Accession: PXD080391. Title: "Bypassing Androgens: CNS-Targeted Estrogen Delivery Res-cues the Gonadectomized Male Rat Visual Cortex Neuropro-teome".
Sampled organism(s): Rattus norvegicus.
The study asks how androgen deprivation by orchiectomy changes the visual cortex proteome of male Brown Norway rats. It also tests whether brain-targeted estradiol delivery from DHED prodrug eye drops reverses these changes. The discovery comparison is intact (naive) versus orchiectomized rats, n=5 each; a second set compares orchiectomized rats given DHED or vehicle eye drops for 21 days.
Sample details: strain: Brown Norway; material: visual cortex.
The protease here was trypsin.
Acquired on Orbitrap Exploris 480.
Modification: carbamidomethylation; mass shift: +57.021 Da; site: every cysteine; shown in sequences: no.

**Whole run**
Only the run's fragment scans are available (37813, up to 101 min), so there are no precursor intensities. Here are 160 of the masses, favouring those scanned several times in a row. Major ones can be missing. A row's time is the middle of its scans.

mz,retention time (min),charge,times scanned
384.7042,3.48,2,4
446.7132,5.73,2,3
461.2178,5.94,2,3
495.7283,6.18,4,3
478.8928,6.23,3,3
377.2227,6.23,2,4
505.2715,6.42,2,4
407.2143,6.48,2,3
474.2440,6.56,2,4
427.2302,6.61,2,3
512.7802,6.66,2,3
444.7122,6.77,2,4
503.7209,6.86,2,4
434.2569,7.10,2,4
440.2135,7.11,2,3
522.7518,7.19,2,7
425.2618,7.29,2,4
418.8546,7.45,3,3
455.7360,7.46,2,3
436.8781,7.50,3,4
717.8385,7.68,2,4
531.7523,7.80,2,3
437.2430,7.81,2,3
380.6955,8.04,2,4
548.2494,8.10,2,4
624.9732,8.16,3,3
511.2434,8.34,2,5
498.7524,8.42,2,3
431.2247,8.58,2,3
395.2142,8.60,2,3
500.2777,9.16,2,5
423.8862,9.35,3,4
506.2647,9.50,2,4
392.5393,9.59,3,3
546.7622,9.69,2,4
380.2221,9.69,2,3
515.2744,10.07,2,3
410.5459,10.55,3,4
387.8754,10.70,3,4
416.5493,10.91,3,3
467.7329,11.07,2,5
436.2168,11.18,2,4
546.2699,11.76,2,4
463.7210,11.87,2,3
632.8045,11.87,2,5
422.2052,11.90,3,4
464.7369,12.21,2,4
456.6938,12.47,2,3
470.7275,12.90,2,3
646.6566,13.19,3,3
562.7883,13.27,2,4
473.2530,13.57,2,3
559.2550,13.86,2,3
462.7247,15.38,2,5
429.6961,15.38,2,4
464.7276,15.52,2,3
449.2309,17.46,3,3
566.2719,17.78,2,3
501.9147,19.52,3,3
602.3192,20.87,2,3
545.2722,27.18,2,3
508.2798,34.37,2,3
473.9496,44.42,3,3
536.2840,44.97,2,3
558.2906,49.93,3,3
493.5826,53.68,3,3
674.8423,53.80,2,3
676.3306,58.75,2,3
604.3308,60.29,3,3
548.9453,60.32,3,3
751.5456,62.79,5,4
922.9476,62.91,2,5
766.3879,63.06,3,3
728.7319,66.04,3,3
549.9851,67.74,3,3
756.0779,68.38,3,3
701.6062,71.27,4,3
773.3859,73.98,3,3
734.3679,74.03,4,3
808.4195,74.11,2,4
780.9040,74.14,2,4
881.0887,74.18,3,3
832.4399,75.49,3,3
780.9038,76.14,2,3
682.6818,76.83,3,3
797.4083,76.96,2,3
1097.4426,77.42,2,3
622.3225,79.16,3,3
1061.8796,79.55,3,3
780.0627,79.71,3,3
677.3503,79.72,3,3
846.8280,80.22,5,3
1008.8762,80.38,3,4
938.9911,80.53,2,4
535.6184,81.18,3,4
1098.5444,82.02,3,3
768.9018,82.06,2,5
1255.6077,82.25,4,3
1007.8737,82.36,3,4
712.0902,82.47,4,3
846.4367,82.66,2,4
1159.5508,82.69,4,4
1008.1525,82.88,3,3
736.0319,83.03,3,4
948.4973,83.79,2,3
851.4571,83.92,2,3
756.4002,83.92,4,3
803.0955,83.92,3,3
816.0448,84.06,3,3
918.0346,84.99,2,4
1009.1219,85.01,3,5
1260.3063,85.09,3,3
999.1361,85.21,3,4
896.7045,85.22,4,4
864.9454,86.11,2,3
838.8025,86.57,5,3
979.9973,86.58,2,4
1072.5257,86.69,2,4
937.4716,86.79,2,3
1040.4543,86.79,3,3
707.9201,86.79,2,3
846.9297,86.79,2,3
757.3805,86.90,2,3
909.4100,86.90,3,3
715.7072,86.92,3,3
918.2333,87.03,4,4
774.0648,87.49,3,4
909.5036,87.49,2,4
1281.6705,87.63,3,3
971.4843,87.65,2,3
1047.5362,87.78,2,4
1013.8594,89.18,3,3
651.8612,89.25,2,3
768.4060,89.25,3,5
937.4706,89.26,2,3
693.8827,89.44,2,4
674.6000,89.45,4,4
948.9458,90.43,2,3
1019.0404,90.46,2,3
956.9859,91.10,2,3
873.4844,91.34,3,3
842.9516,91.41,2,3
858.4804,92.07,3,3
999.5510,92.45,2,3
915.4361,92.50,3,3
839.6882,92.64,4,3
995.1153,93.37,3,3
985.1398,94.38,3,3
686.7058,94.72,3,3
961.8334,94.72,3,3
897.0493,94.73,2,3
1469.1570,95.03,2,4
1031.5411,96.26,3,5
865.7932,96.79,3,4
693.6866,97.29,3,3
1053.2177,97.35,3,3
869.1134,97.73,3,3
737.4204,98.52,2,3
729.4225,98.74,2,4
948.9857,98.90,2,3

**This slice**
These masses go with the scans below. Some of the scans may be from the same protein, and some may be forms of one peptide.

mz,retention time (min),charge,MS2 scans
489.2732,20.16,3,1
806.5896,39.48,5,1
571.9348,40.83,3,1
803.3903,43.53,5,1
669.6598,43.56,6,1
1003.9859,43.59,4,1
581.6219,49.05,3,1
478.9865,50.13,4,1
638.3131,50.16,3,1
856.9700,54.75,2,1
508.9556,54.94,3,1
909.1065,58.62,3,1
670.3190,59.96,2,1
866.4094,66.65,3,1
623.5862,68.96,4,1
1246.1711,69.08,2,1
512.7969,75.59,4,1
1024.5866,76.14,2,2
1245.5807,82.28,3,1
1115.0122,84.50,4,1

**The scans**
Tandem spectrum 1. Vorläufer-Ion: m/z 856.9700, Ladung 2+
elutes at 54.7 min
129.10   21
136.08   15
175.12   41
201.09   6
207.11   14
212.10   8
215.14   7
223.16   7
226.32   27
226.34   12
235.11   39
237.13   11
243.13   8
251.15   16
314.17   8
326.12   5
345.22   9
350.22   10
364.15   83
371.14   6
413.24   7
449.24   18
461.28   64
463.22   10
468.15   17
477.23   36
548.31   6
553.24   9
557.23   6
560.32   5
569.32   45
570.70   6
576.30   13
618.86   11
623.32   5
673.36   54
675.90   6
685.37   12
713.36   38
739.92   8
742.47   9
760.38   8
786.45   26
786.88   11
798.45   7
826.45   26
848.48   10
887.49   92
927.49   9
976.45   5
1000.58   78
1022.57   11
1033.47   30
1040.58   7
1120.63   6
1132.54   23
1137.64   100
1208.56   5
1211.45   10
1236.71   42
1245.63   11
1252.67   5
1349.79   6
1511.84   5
ID: YAEIVHLTLPDGTKR
Estimated confidence: high, 99%
Competing matches: none close
Peaks accounted for:
y1: 175.12
y4: 461.28
y6: 673.36
y7: 786.45
y8: 887.49
y9: 1000.58
y11: 1236.71
y11(2+): 618.86
y12: 1349.79
y13(2+): 739.92
b2: 235.11
b3: 364.15
b4: 477.23
b5: 576.30
b6: 713.36
b7: 826.45
b8: 927.49
b9: 1040.58
b10: 1137.64
b10(2+): 569.32
b11: 1252.67
b9-H2O: 1022.57
b10-H2O(2+): 560.32
a2: 207.11
a4: 449.24
a5: 548.31
a6: 685.37
a7: 798.45
internal AE: 201.09
internal LT: 215.14
internal HL-CO: 223.16
internal VH: 237.13
internal EI: 243.13
internal HL: 251.15
internal AEI: 314.17
internal IVH: 350.22
internal AEIV: 413.24
imm Y: 136.08

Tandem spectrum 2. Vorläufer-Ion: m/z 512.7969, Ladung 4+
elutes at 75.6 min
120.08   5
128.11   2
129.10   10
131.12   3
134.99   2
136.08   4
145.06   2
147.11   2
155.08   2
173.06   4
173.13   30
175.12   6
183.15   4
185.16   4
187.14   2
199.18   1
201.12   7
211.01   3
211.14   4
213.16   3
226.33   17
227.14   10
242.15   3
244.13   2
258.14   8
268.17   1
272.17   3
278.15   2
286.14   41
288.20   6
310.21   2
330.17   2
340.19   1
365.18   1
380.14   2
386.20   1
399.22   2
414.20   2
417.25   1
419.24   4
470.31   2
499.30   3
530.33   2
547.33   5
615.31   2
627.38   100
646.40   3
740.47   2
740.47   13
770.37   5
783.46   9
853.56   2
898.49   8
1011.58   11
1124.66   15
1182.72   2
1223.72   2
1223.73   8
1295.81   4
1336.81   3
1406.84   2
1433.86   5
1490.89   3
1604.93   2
ID: TVSGVNGPLVILDHVKFPR
Estimated confidence: high, 99%
Competing matches: none close
Peaks accounted for:
y1: 175.12
y2: 272.17
y3: 419.24
y4: 547.33
y5: 646.40
y6: 783.46
y7: 898.49
y8: 1011.58
y9: 1124.66
y10: 1223.73
y11: 1336.81
y12: 1433.86
y13: 1490.89
y14: 1604.93
b2: 201.12
b7: 615.31
a2: 173.13
internal VSG: 244.13
internal GPL: 268.17
internal PLV: 310.21
imm F: 120.08

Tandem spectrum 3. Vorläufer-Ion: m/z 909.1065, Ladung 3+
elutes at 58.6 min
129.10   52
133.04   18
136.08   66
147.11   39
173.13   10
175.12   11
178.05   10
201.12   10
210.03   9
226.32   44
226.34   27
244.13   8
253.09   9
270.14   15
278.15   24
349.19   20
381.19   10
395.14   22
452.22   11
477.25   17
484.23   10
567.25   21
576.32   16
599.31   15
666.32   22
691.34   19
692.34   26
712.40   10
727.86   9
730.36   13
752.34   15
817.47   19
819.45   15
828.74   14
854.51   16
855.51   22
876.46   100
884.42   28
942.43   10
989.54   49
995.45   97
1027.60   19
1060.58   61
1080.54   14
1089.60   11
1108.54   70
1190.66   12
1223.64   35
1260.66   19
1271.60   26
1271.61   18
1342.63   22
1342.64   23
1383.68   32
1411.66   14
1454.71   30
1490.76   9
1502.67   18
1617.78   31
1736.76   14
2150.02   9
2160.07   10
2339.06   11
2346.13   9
ID: KDHADVSNQLYACYAIGKDVQAMK
Estimated confidence: high, 99%
Competing matches: none close
Peaks accounted for:
y1: 147.11
y2: 278.15
y3: 349.19
y4: 477.25
y5: 576.32
y6: 691.34
y7: 819.45
y8: 876.46
y9: 989.54
y10: 1060.58
y11: 1223.64
y12: 1383.68
y12(2+): 692.34
y13: 1454.71
y13(2+): 727.86
y14: 1617.78
b2: 244.13
b3: 381.19
b4: 452.22
b5: 567.25
b6: 666.32
b9: 995.45
b10: 1108.54
b11: 1271.60
b12: 1342.64
b13: 1502.67
b15: 1736.76
y1-H2O: 129.10
a10: 1080.54
internal DH: 253.09
internal YAC: 395.14
imm C(cam): 133.04
imm Y: 136.08

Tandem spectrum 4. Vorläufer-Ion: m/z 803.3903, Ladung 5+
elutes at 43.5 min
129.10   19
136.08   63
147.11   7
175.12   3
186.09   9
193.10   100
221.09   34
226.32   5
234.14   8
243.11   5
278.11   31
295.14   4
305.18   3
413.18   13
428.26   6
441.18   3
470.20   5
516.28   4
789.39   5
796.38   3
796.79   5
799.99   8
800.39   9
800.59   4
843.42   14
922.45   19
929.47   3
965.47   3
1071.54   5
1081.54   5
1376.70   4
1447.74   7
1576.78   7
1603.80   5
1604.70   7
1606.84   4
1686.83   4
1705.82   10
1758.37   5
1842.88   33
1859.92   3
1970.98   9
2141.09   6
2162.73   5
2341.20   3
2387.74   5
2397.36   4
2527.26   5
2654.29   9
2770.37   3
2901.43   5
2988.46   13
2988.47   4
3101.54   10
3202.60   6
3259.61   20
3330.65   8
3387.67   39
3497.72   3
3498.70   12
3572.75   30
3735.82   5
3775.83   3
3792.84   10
ID: GYGYGQGAGTLSMDKGESLGIKHEEAPGHRPTTNPNASK
Estimated confidence: high, 99%
Competing matches: none close
Peaks accounted for:
y1: 147.11
y2: 234.14
y3: 305.18
y5: 516.28
y9: 929.47
y13: 1376.70
y14: 1447.74
y15: 1576.78
y16: 1705.82
y17: 1842.88
y18: 1970.98
y20: 2141.09
y22: 2341.20
y24: 2527.26
y26: 2770.37
y27: 2901.43
y28: 2988.46
y29: 3101.54
y30: 3202.60
y31: 3259.61
y32: 3330.65
y33: 3387.67
y34(2+): 1758.37
y35: 3572.75
y36: 3735.82
y37: 3792.84
b2: 221.09
b3: 278.11
b4: 441.18
y1-H2O: 129.10
y34-H2O: 3497.72
y34-NH3: 3498.70
y37-NH3: 3775.83
a2: 193.10
a4: 413.18
p-NH3(5+): 799.99
internal GQ: 186.09
internal GQG: 243.11
imm Y: 136.08

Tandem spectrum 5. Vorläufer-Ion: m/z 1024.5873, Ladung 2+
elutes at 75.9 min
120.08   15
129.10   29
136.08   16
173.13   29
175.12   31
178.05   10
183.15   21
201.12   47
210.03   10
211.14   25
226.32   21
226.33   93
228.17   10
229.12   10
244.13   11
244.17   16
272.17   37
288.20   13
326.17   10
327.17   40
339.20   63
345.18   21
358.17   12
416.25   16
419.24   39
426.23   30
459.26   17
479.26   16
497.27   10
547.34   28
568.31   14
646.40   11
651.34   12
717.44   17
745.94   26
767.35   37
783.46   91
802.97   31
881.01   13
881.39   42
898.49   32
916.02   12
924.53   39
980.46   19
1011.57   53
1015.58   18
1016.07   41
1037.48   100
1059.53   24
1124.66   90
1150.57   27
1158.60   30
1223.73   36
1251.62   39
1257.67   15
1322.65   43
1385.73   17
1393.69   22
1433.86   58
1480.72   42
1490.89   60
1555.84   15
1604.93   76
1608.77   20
The same neutral mass as scan 2, in a different charge state and at about the same time. Shared peaks include that scan's y6, y7, y8, y9, y10, y12, y13 and y14.
ID: TVSGVNGPLVILDHVKFPR
Estimated confidence: high, 99%
Competing matches: none close
Peaks accounted for:
y1: 175.12
y2: 272.17
y3: 419.24
y4: 547.34
y5: 646.40
y6: 783.46
y7: 898.49
y8: 1011.57
y9: 1124.66
y10: 1223.73
y12: 1433.86
y12(2+): 717.44
y13: 1490.89
y13(2+): 745.94
y14: 1604.93
y14(2+): 802.97
y16(2+): 881.01
b2: 201.12
b4: 345.18
y17-NH3(2+): 916.02
b4-H2O: 327.17
b5-H2O: 426.23
b14-NH3: 1385.73
a2: 173.13
p-H2O(2+): 1015.58
p-NH3(2+): 1016.07
internal PL-CO: 183.15
internal PL: 211.14
internal VK: 228.17
internal LD: 229.12
internal VSG: 244.13
internal SGVN: 358.17
internal ILDH: 479.26
imm F: 120.08

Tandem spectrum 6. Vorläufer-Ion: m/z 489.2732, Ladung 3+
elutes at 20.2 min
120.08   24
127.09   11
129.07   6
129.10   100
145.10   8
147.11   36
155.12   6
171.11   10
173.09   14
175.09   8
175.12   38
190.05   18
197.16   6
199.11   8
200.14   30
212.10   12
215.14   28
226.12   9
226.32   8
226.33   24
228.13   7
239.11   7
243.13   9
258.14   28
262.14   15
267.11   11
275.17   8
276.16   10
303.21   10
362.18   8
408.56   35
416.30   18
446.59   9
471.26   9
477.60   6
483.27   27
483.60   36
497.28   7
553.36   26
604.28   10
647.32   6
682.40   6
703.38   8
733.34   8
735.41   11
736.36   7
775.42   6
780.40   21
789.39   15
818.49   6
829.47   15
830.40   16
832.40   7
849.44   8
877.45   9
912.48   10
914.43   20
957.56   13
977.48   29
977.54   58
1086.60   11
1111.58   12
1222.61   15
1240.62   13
ID: none found

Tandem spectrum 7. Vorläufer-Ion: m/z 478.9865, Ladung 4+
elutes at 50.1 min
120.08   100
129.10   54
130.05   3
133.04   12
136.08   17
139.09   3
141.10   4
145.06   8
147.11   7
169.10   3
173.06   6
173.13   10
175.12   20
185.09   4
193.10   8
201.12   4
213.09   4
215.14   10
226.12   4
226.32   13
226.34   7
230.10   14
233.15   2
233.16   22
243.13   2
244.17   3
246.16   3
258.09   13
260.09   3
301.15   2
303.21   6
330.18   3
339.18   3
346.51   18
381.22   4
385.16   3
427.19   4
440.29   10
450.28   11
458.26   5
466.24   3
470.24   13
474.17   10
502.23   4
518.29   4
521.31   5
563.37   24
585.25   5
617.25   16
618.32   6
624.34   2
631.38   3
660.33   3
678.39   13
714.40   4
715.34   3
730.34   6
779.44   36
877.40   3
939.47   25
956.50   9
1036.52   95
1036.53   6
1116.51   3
ID: FLKGDGSGDPCTDLFKR
Estimated confidence: high, 99%
Competing matches: none close
Peaks accounted for:
y1: 175.12
y2: 303.21
y3: 450.28
y4: 563.37
y5: 678.39
y6: 779.44
y7: 939.47
y7(2+): 470.24
y8: 1036.52
b6: 618.32
b9: 877.40
y6-H2O(2+): 381.22
b6-NH3(2+): 301.15
a2: 233.16
internal GS: 145.06
internal GD: 173.06
internal DP-CO: 185.09
internal DP: 213.09
internal PC-CO: 230.10
internal PC: 258.09
internal DGS: 260.09
internal DPCT: 474.17
imm F: 120.08
imm C(cam): 133.04

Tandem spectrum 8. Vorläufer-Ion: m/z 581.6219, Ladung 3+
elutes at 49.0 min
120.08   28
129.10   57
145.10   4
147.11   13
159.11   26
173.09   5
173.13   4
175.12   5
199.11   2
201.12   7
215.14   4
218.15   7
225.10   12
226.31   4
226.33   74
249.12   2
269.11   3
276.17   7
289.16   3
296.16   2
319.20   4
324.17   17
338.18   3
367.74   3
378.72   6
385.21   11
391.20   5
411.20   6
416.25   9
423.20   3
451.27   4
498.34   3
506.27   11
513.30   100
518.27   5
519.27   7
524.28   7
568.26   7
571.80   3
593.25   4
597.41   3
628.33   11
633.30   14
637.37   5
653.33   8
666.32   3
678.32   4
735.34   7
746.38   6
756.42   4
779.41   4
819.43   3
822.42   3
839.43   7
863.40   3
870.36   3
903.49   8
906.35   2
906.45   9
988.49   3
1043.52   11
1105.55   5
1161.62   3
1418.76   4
ID: FEKNFITQGPYENR
Estimated confidence: fairly high, 90%
Competing matches: none close
Peaks accounted for:
y1: 175.12
y2: 289.16
y5: 678.32
y6: 735.34
y7: 863.40
b5: 666.32
b6: 779.41
y7-H2O(2+): 423.20
a2: 249.12
imm F: 120.08
Looks chimeric with: SVHSLISDFKDPPTAK [z=3] - y1 147.11, y2 218.15, y3 319.20, b3 324.17, b4 411.20, y4 416.25, y5 513.30, b5 524.28, y6 628.33, b6 637.37, y7 756.42, b8 839.43, y8 903.49, y10 1105.55, y13 1418.76

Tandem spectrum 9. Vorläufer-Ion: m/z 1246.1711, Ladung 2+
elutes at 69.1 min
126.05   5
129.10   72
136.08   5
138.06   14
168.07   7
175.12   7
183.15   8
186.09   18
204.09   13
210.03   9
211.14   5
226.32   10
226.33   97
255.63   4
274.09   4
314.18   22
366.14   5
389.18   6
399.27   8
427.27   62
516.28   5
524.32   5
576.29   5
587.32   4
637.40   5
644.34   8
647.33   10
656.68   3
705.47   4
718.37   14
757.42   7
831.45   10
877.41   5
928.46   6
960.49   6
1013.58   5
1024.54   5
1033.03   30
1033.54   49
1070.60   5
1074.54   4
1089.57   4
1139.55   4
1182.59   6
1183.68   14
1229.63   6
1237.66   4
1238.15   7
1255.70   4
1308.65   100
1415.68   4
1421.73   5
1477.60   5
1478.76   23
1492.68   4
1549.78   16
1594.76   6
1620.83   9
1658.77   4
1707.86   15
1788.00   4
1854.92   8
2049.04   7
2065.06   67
ID: GQKIPIFSAAGLPHNEIAAQICR
Estimated confidence: high, 99%
Competing matches: none close
Peaks accounted for:
y1: 175.12
y4: 576.29
y5: 647.33
y6: 718.37
y7: 831.45
y8: 960.49
y9: 1074.54
y11: 1308.65
y12: 1421.73
y13: 1478.76
y14: 1549.78
y15: 1620.83
y16: 1707.86
y17: 1854.92
y19: 2065.06
y19(2+): 1033.03
y20(2+): 1089.57
b2: 186.09
b3: 314.18
b4: 427.27
b5: 524.32
b6: 637.40
b10: 1013.58
b11: 1070.60
b12: 1183.68
b15-H2O(2+): 757.42
a4: 399.27
p-NH3(2+): 1237.66
internal IP-CO: 183.15
internal IP: 211.14
internal PIFSA: 516.28
internal PIFSAA: 587.32
y19(2+) iso1: 1033.54
p-NH3(2+) iso1: 1238.15

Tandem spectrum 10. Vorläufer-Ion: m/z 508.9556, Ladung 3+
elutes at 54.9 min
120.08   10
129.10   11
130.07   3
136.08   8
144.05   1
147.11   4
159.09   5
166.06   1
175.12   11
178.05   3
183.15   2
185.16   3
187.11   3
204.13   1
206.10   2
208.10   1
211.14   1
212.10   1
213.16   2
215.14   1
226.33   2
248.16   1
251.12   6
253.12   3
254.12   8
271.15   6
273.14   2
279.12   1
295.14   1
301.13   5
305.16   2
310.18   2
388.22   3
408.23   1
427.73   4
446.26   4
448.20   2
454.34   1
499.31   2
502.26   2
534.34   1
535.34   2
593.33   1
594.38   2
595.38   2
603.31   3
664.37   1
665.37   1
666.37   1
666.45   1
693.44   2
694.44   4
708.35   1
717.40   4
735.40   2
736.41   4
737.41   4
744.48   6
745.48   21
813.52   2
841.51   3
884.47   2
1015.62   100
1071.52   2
ID: VLKIPANWTNPSGK
Estimated confidence: fairly high, 90%
Competing matches: none close
Peaks accounted for:
y1: 147.11
y2: 204.13
y4: 388.22
y5: 502.26
y6: 603.31
y10: 1071.52
b2: 213.16
b4: 454.34
y1-H2O: 129.10
y2-NH3: 187.11
a2: 185.16
imm W: 159.09

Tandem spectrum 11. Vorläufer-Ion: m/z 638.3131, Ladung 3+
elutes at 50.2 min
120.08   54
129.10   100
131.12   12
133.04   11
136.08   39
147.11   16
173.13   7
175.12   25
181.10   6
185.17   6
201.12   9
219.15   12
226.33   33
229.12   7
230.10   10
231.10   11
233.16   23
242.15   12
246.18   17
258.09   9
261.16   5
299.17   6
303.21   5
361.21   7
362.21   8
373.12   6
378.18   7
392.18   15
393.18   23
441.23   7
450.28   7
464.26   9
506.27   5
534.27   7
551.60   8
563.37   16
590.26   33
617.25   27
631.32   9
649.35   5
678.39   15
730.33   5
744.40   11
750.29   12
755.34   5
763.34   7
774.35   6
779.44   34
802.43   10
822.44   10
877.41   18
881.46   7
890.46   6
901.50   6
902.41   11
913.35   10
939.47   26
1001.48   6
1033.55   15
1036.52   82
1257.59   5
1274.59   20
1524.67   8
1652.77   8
Same neutral mass as scan 7, at another charge and at about the same time. The peaks in common include that scan's y1, y2, y3, y4, y5, y6, y7 and y8.
ID: FLKGDGSGDPCTDLFKR
Estimated confidence: high, 99%
Competing matches: none close
Peaks accounted for:
y1: 175.12
y2: 303.21
y3: 450.28
y4: 563.37
y5: 678.39
y6: 779.44
y7: 939.47
y8: 1036.52
y14: 1524.67
y15: 1652.77
y15(3+): 551.60
b2: 261.16
b9: 877.41
a2: 233.16
internal DPC: 373.12
imm F: 120.08
imm C(cam): 133.04
Looks chimeric with: FVFHNEQVYCPDCAK [z=3] - y1 147.11, y3 378.18, y5 590.26, y6 750.29, b6 774.35, b7 902.41, y7 913.35, b8 1001.48

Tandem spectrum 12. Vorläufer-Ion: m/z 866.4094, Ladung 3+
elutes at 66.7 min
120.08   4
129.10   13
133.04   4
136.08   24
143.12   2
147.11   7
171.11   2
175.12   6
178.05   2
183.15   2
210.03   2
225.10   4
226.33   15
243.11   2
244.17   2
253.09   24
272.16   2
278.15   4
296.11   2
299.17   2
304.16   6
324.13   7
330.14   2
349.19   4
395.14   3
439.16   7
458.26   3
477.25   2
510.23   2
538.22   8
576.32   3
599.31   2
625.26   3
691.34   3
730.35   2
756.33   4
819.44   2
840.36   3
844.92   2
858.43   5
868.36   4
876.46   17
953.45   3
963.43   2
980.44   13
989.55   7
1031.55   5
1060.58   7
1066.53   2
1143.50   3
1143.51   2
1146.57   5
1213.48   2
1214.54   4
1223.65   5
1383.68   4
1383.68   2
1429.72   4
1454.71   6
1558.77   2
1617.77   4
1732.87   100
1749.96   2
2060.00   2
Compared with scan 3, this peptide measures about 128.09 Da lighter. Recurring here: that scan's y7, y8, y9, y10, y11, y12, y13 and y14. Shifted by that mass: scan 3's b3 to 253.09 (b2 here), b4 to 324.13 (b3 here), b5 to 439.16 (b4 here), b6 to 538.22 (b5 here), b10 to 980.44 (b9 here).
ID: DHADVSNQLYACYAIGKDVQAMK
Estimated confidence: high, 99%
Competing matches: none close
Peaks accounted for:
y1: 147.11
y2: 278.15
y3: 349.19
y4: 477.25
y5: 576.32
y6: 691.34
y7: 819.44
y8: 876.46
y9: 989.55
y10: 1060.58
y11: 1223.65
y12: 1383.68
y13: 1454.71
y14: 1617.77
y18: 2060.00
b2: 253.09
b3: 324.13
b4: 439.16
b5: 538.22
b6: 625.26
b9: 980.44
b10: 1143.51
b11: 1214.54
y1-H2O: 129.10
a2: 225.10
a5: 510.23
internal IG-CO: 143.12
internal IG: 171.11
internal NQ: 243.11
internal VQA: 299.17
internal SNQ: 330.14
internal YAC: 395.14
imm C(cam): 133.04
imm Y: 136.08

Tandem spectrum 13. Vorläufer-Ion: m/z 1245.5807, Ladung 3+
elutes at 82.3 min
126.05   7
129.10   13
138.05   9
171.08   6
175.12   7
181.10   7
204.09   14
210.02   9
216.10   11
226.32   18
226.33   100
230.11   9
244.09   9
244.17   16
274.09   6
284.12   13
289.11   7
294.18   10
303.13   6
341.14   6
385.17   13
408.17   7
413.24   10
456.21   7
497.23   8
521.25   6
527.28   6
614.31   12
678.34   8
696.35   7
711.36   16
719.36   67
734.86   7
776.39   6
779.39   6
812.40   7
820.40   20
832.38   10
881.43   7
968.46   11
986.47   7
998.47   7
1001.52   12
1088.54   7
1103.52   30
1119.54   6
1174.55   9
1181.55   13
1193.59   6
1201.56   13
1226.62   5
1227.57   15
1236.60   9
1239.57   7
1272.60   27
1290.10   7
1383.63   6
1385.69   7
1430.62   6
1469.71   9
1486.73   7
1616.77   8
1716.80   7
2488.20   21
ID: unidentified

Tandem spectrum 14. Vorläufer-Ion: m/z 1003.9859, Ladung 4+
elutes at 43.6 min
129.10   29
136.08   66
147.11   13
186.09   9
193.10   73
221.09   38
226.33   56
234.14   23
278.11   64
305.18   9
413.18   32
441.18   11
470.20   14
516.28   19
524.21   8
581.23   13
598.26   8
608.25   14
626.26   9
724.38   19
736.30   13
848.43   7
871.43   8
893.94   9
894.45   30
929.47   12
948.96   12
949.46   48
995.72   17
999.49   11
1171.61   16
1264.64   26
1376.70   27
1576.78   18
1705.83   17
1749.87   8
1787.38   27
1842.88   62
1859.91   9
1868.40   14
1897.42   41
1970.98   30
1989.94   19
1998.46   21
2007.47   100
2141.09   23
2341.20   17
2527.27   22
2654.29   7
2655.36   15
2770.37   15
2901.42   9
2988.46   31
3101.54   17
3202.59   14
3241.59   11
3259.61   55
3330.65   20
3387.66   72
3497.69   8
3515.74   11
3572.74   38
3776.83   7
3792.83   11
Same neutral mass as scan 4, in a different charge state and at about the same time. Recurring here: scan 4's y28, y29, y30, y31, y32, y33, y35 and y37.
ID: GYGYGQGAGTLSMDKGESLGIKHEEAPGHRPTTNPNASK
Estimated confidence: high, 99%
Competing matches: none close
Peaks accounted for:
y1: 147.11
y2: 234.14
y3: 305.18
y5: 516.28
y9: 929.47
y13: 1376.70
y14(2+): 724.38
y15: 1576.78
y16: 1705.83
y17: 1842.88
y18: 1970.98
y20: 2141.09
y22: 2341.20
y24: 2527.27
y25: 2655.36
y26: 2770.37
y27: 2901.42
y28: 2988.46
y29: 3101.54
y30: 3202.59
y31: 3259.61
y32: 3330.65
y33: 3387.66
y34: 3515.74
y35: 3572.74
y36(2+): 1868.40
y37: 3792.83
y37(4+): 948.96
b2: 221.09
b3: 278.11
b4: 441.18
b6: 626.26
y1-H2O: 129.10
y31-H2O: 3241.59
b6-H2O: 608.25
b8-H2O: 736.30
a2: 193.10
a4: 413.18
a6: 598.26
p-H2O(4+): 999.49
internal GQ: 186.09
imm Y: 136.08

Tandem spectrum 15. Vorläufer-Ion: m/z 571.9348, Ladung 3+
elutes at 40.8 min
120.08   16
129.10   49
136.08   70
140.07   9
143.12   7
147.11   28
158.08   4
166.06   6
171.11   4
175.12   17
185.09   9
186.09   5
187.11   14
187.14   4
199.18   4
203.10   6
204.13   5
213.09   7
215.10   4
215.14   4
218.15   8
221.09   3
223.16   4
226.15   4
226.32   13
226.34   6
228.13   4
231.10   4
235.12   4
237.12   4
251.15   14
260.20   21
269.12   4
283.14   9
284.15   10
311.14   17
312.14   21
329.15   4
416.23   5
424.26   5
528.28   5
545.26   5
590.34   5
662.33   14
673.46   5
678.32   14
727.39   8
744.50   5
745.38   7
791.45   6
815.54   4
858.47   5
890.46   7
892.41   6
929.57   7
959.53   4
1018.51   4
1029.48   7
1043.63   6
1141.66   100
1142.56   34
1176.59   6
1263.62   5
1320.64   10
ID: ETYGSGTQYHMQLAK
Estimated confidence: high, 99%
Competing matches: none close
Peaks accounted for:
y1: 147.11
y2: 218.15
y5: 590.34
y6: 727.39
y7: 890.46
y8: 1018.51
y10: 1176.59
y11: 1263.62
y12: 1320.64
b2: 231.10
y1-H2O: 129.10
b2-H2O: 213.09
a2: 203.10
imm Y: 136.08

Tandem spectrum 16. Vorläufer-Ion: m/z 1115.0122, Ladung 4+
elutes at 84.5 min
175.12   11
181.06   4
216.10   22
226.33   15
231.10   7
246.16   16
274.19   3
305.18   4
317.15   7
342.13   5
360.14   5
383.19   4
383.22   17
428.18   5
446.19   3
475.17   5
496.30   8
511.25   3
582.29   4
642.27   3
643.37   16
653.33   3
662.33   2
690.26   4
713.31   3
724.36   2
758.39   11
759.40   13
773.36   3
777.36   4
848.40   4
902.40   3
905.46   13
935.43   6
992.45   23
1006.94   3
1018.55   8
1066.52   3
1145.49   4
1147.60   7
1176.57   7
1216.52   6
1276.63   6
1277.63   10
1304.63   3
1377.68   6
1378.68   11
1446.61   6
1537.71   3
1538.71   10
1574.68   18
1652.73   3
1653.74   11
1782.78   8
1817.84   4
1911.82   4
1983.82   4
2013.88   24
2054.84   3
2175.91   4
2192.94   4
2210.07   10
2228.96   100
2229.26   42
ID: no confident match

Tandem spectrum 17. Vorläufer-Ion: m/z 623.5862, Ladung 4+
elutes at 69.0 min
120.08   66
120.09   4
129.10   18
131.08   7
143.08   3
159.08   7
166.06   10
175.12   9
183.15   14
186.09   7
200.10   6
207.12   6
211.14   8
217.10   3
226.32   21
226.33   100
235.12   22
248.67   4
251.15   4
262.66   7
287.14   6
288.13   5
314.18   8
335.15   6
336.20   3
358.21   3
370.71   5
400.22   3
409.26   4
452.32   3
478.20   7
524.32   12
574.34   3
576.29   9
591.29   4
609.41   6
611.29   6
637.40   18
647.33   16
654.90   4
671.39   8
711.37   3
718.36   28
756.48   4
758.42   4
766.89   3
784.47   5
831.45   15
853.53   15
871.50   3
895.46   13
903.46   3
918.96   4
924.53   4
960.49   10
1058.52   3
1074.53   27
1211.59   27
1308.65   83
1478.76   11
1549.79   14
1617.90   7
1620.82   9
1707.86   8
Same neutral mass as scan 9, at another charge and at about the same time. The peaks in common include scan 9's y7, y8, y9, y11, y13, y14, y15 and y16.
ID: GQKIPIFSAAGLPHNEIAAQICR
Estimated confidence: high, 99%
Competing matches: none close
Peaks accounted for:
y1: 175.12
y2: 335.15
y4: 576.29
y5: 647.33
y6: 718.36
y7: 831.45
y8: 960.49
y9: 1074.53
y10: 1211.59
y11: 1308.65
y12(2+): 711.37
y13: 1478.76
y14: 1549.79
y15: 1620.82
y16: 1707.86
b2: 186.09
b3: 314.18
b5: 524.32
b5(2+): 262.66
b6: 637.40
b7: 784.47
b8: 871.50
y14-NH3(2+): 766.89
y17-H2O(2+): 918.96
b4-H2O: 409.26
b9-H2O: 924.53
a6: 609.41
a7: 756.48
internal SA-CO: 131.08
internal AA: 143.08
internal SA: 159.08
internal IP-CO: 183.15
internal AQ: 200.10
internal PH-CO: 207.12
internal IP: 211.14
internal PH: 235.12
internal SAAG: 287.14
internal PIF: 358.21
internal KIPI: 452.32
internal PHNE: 478.20
internal PHNEI: 591.29
imm F: 120.08

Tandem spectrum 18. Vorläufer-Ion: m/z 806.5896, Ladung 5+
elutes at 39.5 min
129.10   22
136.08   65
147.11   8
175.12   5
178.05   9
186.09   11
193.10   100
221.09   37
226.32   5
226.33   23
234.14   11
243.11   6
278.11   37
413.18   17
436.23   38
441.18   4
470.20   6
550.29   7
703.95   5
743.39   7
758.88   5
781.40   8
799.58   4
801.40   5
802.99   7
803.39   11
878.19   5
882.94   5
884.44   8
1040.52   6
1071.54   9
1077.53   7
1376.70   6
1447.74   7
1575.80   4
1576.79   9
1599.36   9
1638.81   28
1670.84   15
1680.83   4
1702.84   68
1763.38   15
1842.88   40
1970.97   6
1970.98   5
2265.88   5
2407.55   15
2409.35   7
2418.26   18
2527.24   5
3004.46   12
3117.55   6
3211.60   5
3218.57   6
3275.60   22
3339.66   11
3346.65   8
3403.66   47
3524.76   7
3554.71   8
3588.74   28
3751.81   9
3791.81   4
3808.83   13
Relative to scan 4, the neutral mass is about 16.00 Da heavier. Recurring here: scan 4's y1, y2, y13, y14, y15, y17, y18 and y24. Moved by the same mass: scan 4's y28 to 3004.46, y29 to 3117.55, y30 to 3218.57, y31 to 3275.60, y32 to 3346.65.
ID: GYGYGQGAGTLSM[Oxidation]DKGESLGIKHEEAPGHRPTTNPNASK
Estimated confidence: fairly high, 90%
Competing matches: none close
Peaks accounted for:
y1: 147.11
y2: 234.14
y13: 1376.70
y14: 1447.74
y15: 1576.79
y17: 1842.88
y18: 1970.98
y24: 2527.24
y28: 3004.46
y29: 3117.55
y30: 3218.57
y31: 3275.60
y32: 3346.65
y33: 3403.66
y35: 3588.74
y36: 3751.81
y37: 3808.83
b2: 221.09
b3: 278.11
b4: 441.18
y1-H2O: 129.10
y31-CH4SO: 3211.60
y33-CH4SO: 3339.66
y35-CH4SO: 3524.76
y37-NH3: 3791.81
a2: 193.10
a4: 413.18
p-H2O(5+): 802.99
internal GQ: 186.09
internal GQG: 243.11
imm Y: 136.08

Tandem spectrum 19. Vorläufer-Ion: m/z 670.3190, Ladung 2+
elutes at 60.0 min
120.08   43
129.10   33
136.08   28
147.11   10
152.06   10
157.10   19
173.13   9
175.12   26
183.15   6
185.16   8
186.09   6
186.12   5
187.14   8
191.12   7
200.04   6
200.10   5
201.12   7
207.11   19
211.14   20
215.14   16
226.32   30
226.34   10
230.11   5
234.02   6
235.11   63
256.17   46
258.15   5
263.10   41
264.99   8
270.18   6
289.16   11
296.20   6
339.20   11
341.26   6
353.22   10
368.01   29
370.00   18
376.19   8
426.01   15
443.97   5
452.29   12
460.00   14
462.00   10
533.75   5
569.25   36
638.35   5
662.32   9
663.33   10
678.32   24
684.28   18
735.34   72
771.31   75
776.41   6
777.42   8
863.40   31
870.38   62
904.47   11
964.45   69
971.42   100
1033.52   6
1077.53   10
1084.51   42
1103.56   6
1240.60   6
Against scan 8, the neutral mass is about 403.22 Da lighter. The peaks in common include scan 8's y1, y2, y5, y6 and y7. Moved by the same mass: scan 8's b5 to 263.10 (b2 here), b6 to 376.19 (b3 here).
ID: N[Deamidated]FITQGPYENR
Estimated confidence: high, 98%
Competing matches: none close
Peaks accounted for:
y1: 175.12
y2: 289.16
y5: 678.32
y6: 735.34
y7: 863.40
y8: 964.45
y9: 1077.53
b2: 263.10
b3: 376.19
a2: 235.11
imm F: 120.08
imm Y: 136.08

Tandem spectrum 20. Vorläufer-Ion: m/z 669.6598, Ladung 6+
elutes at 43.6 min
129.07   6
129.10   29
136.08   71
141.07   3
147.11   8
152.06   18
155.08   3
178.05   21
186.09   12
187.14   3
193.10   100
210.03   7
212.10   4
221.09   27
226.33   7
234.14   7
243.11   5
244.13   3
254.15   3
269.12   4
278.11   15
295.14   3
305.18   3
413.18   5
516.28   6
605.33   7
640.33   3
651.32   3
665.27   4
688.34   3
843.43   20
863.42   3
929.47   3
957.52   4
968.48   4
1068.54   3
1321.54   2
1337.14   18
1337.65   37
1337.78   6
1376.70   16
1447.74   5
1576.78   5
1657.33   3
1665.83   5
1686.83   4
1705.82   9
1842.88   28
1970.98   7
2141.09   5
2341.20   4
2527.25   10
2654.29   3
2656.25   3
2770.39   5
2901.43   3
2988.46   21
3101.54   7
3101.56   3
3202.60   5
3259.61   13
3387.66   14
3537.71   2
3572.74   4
The same neutral mass as scan 4, in a different charge state and at about the same time. Shared peaks include scan 4's y26, y27, y28, y29, y30, y31, y33 and y35.
ID: GYGYGQGAGTLSMDKGESLGIKHEEAPGHRPTTNPNASK
Estimated confidence: high, 99%
Competing matches: none close
Peaks accounted for:
y1: 147.11
y2: 234.14
y3: 305.18
y5: 516.28
y9: 929.47
y12(2+): 640.33
y13: 1376.70
y14: 1447.74
y15: 1576.78
y16: 1705.82
y17: 1842.88
y18: 1970.98
y20: 2141.09
y22: 2341.20
y24: 2527.25
y26: 2770.39
y27: 2901.43
y28: 2988.46
y29: 3101.54
y30: 3202.60
y31: 3259.61
y32(2+): 1665.83
y33: 3387.66
y35: 3572.74
b2: 221.09
b3: 278.11
y1-H2O: 129.10
y10-NH3: 1068.54
y32-NH3(2+): 1657.33
b7-H2O: 665.27
a2: 193.10
internal GA: 129.07
internal PG: 155.08
internal GQ: 186.09
internal NP: 212.10
internal GQG: 243.11
internal DK: 244.13
imm Y: 136.08

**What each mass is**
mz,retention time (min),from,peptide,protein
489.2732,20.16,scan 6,unknown,-
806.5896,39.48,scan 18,GYGYGQGAGTLSM[Oxidation]DKGESLGIKHEEAPGHRPTTNPNASK,Csrp1
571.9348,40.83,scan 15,ETYGSGTQYHMQLAK,Vps36
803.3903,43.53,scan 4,GYGYGQGAGTLSMDKGESLGIKHEEAPGHRPTTNPNASK,Csrp1
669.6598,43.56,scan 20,GYGYGQGAGTLSMDKGESLGIKHEEAPGHRPTTNPNASK,Csrp1
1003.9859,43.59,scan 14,GYGYGQGAGTLSMDKGESLGIKHEEAPGHRPTTNPNASK,Csrp1
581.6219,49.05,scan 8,FEKNFITQGPYENR,Atp6v1b2
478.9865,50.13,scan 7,FLKGDGSGDPCTDLFKR,Triap1
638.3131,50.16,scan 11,FLKGDGSGDPCTDLFKR,Triap1
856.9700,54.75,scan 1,YAEIVHLTLPDGTKR,Atp6v1b2
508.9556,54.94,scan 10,VLKIPANWTNPSGK,Tpp2
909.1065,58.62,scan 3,KDHADVSNQLYACYAIGKDVQAMK,Atp6v1b2
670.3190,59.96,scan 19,N[Deamidated]FITQGPYENR,Atp6v1b2
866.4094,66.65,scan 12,DHADVSNQLYACYAIGKDVQAMK,Atp6v1b2
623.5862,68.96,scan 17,GQKIPIFSAAGLPHNEIAAQICR,Atp6v1b2
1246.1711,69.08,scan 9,GQKIPIFSAAGLPHNEIAAQICR,Atp6v1b2
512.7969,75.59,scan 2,TVSGVNGPLVILDHVKFPR,Atp6v1b2
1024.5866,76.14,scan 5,TVSGVNGPLVILDHVKFPR,Atp6v1b2
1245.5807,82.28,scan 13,unknown,-
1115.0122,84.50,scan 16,unknown,-

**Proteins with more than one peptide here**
- Scans 1, 2, 3, 5, 8, 9, 12, 17 and 19: 7 peptides of V-type proton ATPase subunit B, brain isoform (Atp6v1b2, P62815). These scans cover residues 49-82, 186-208, 413-436 and 458-471 of its 511 residues.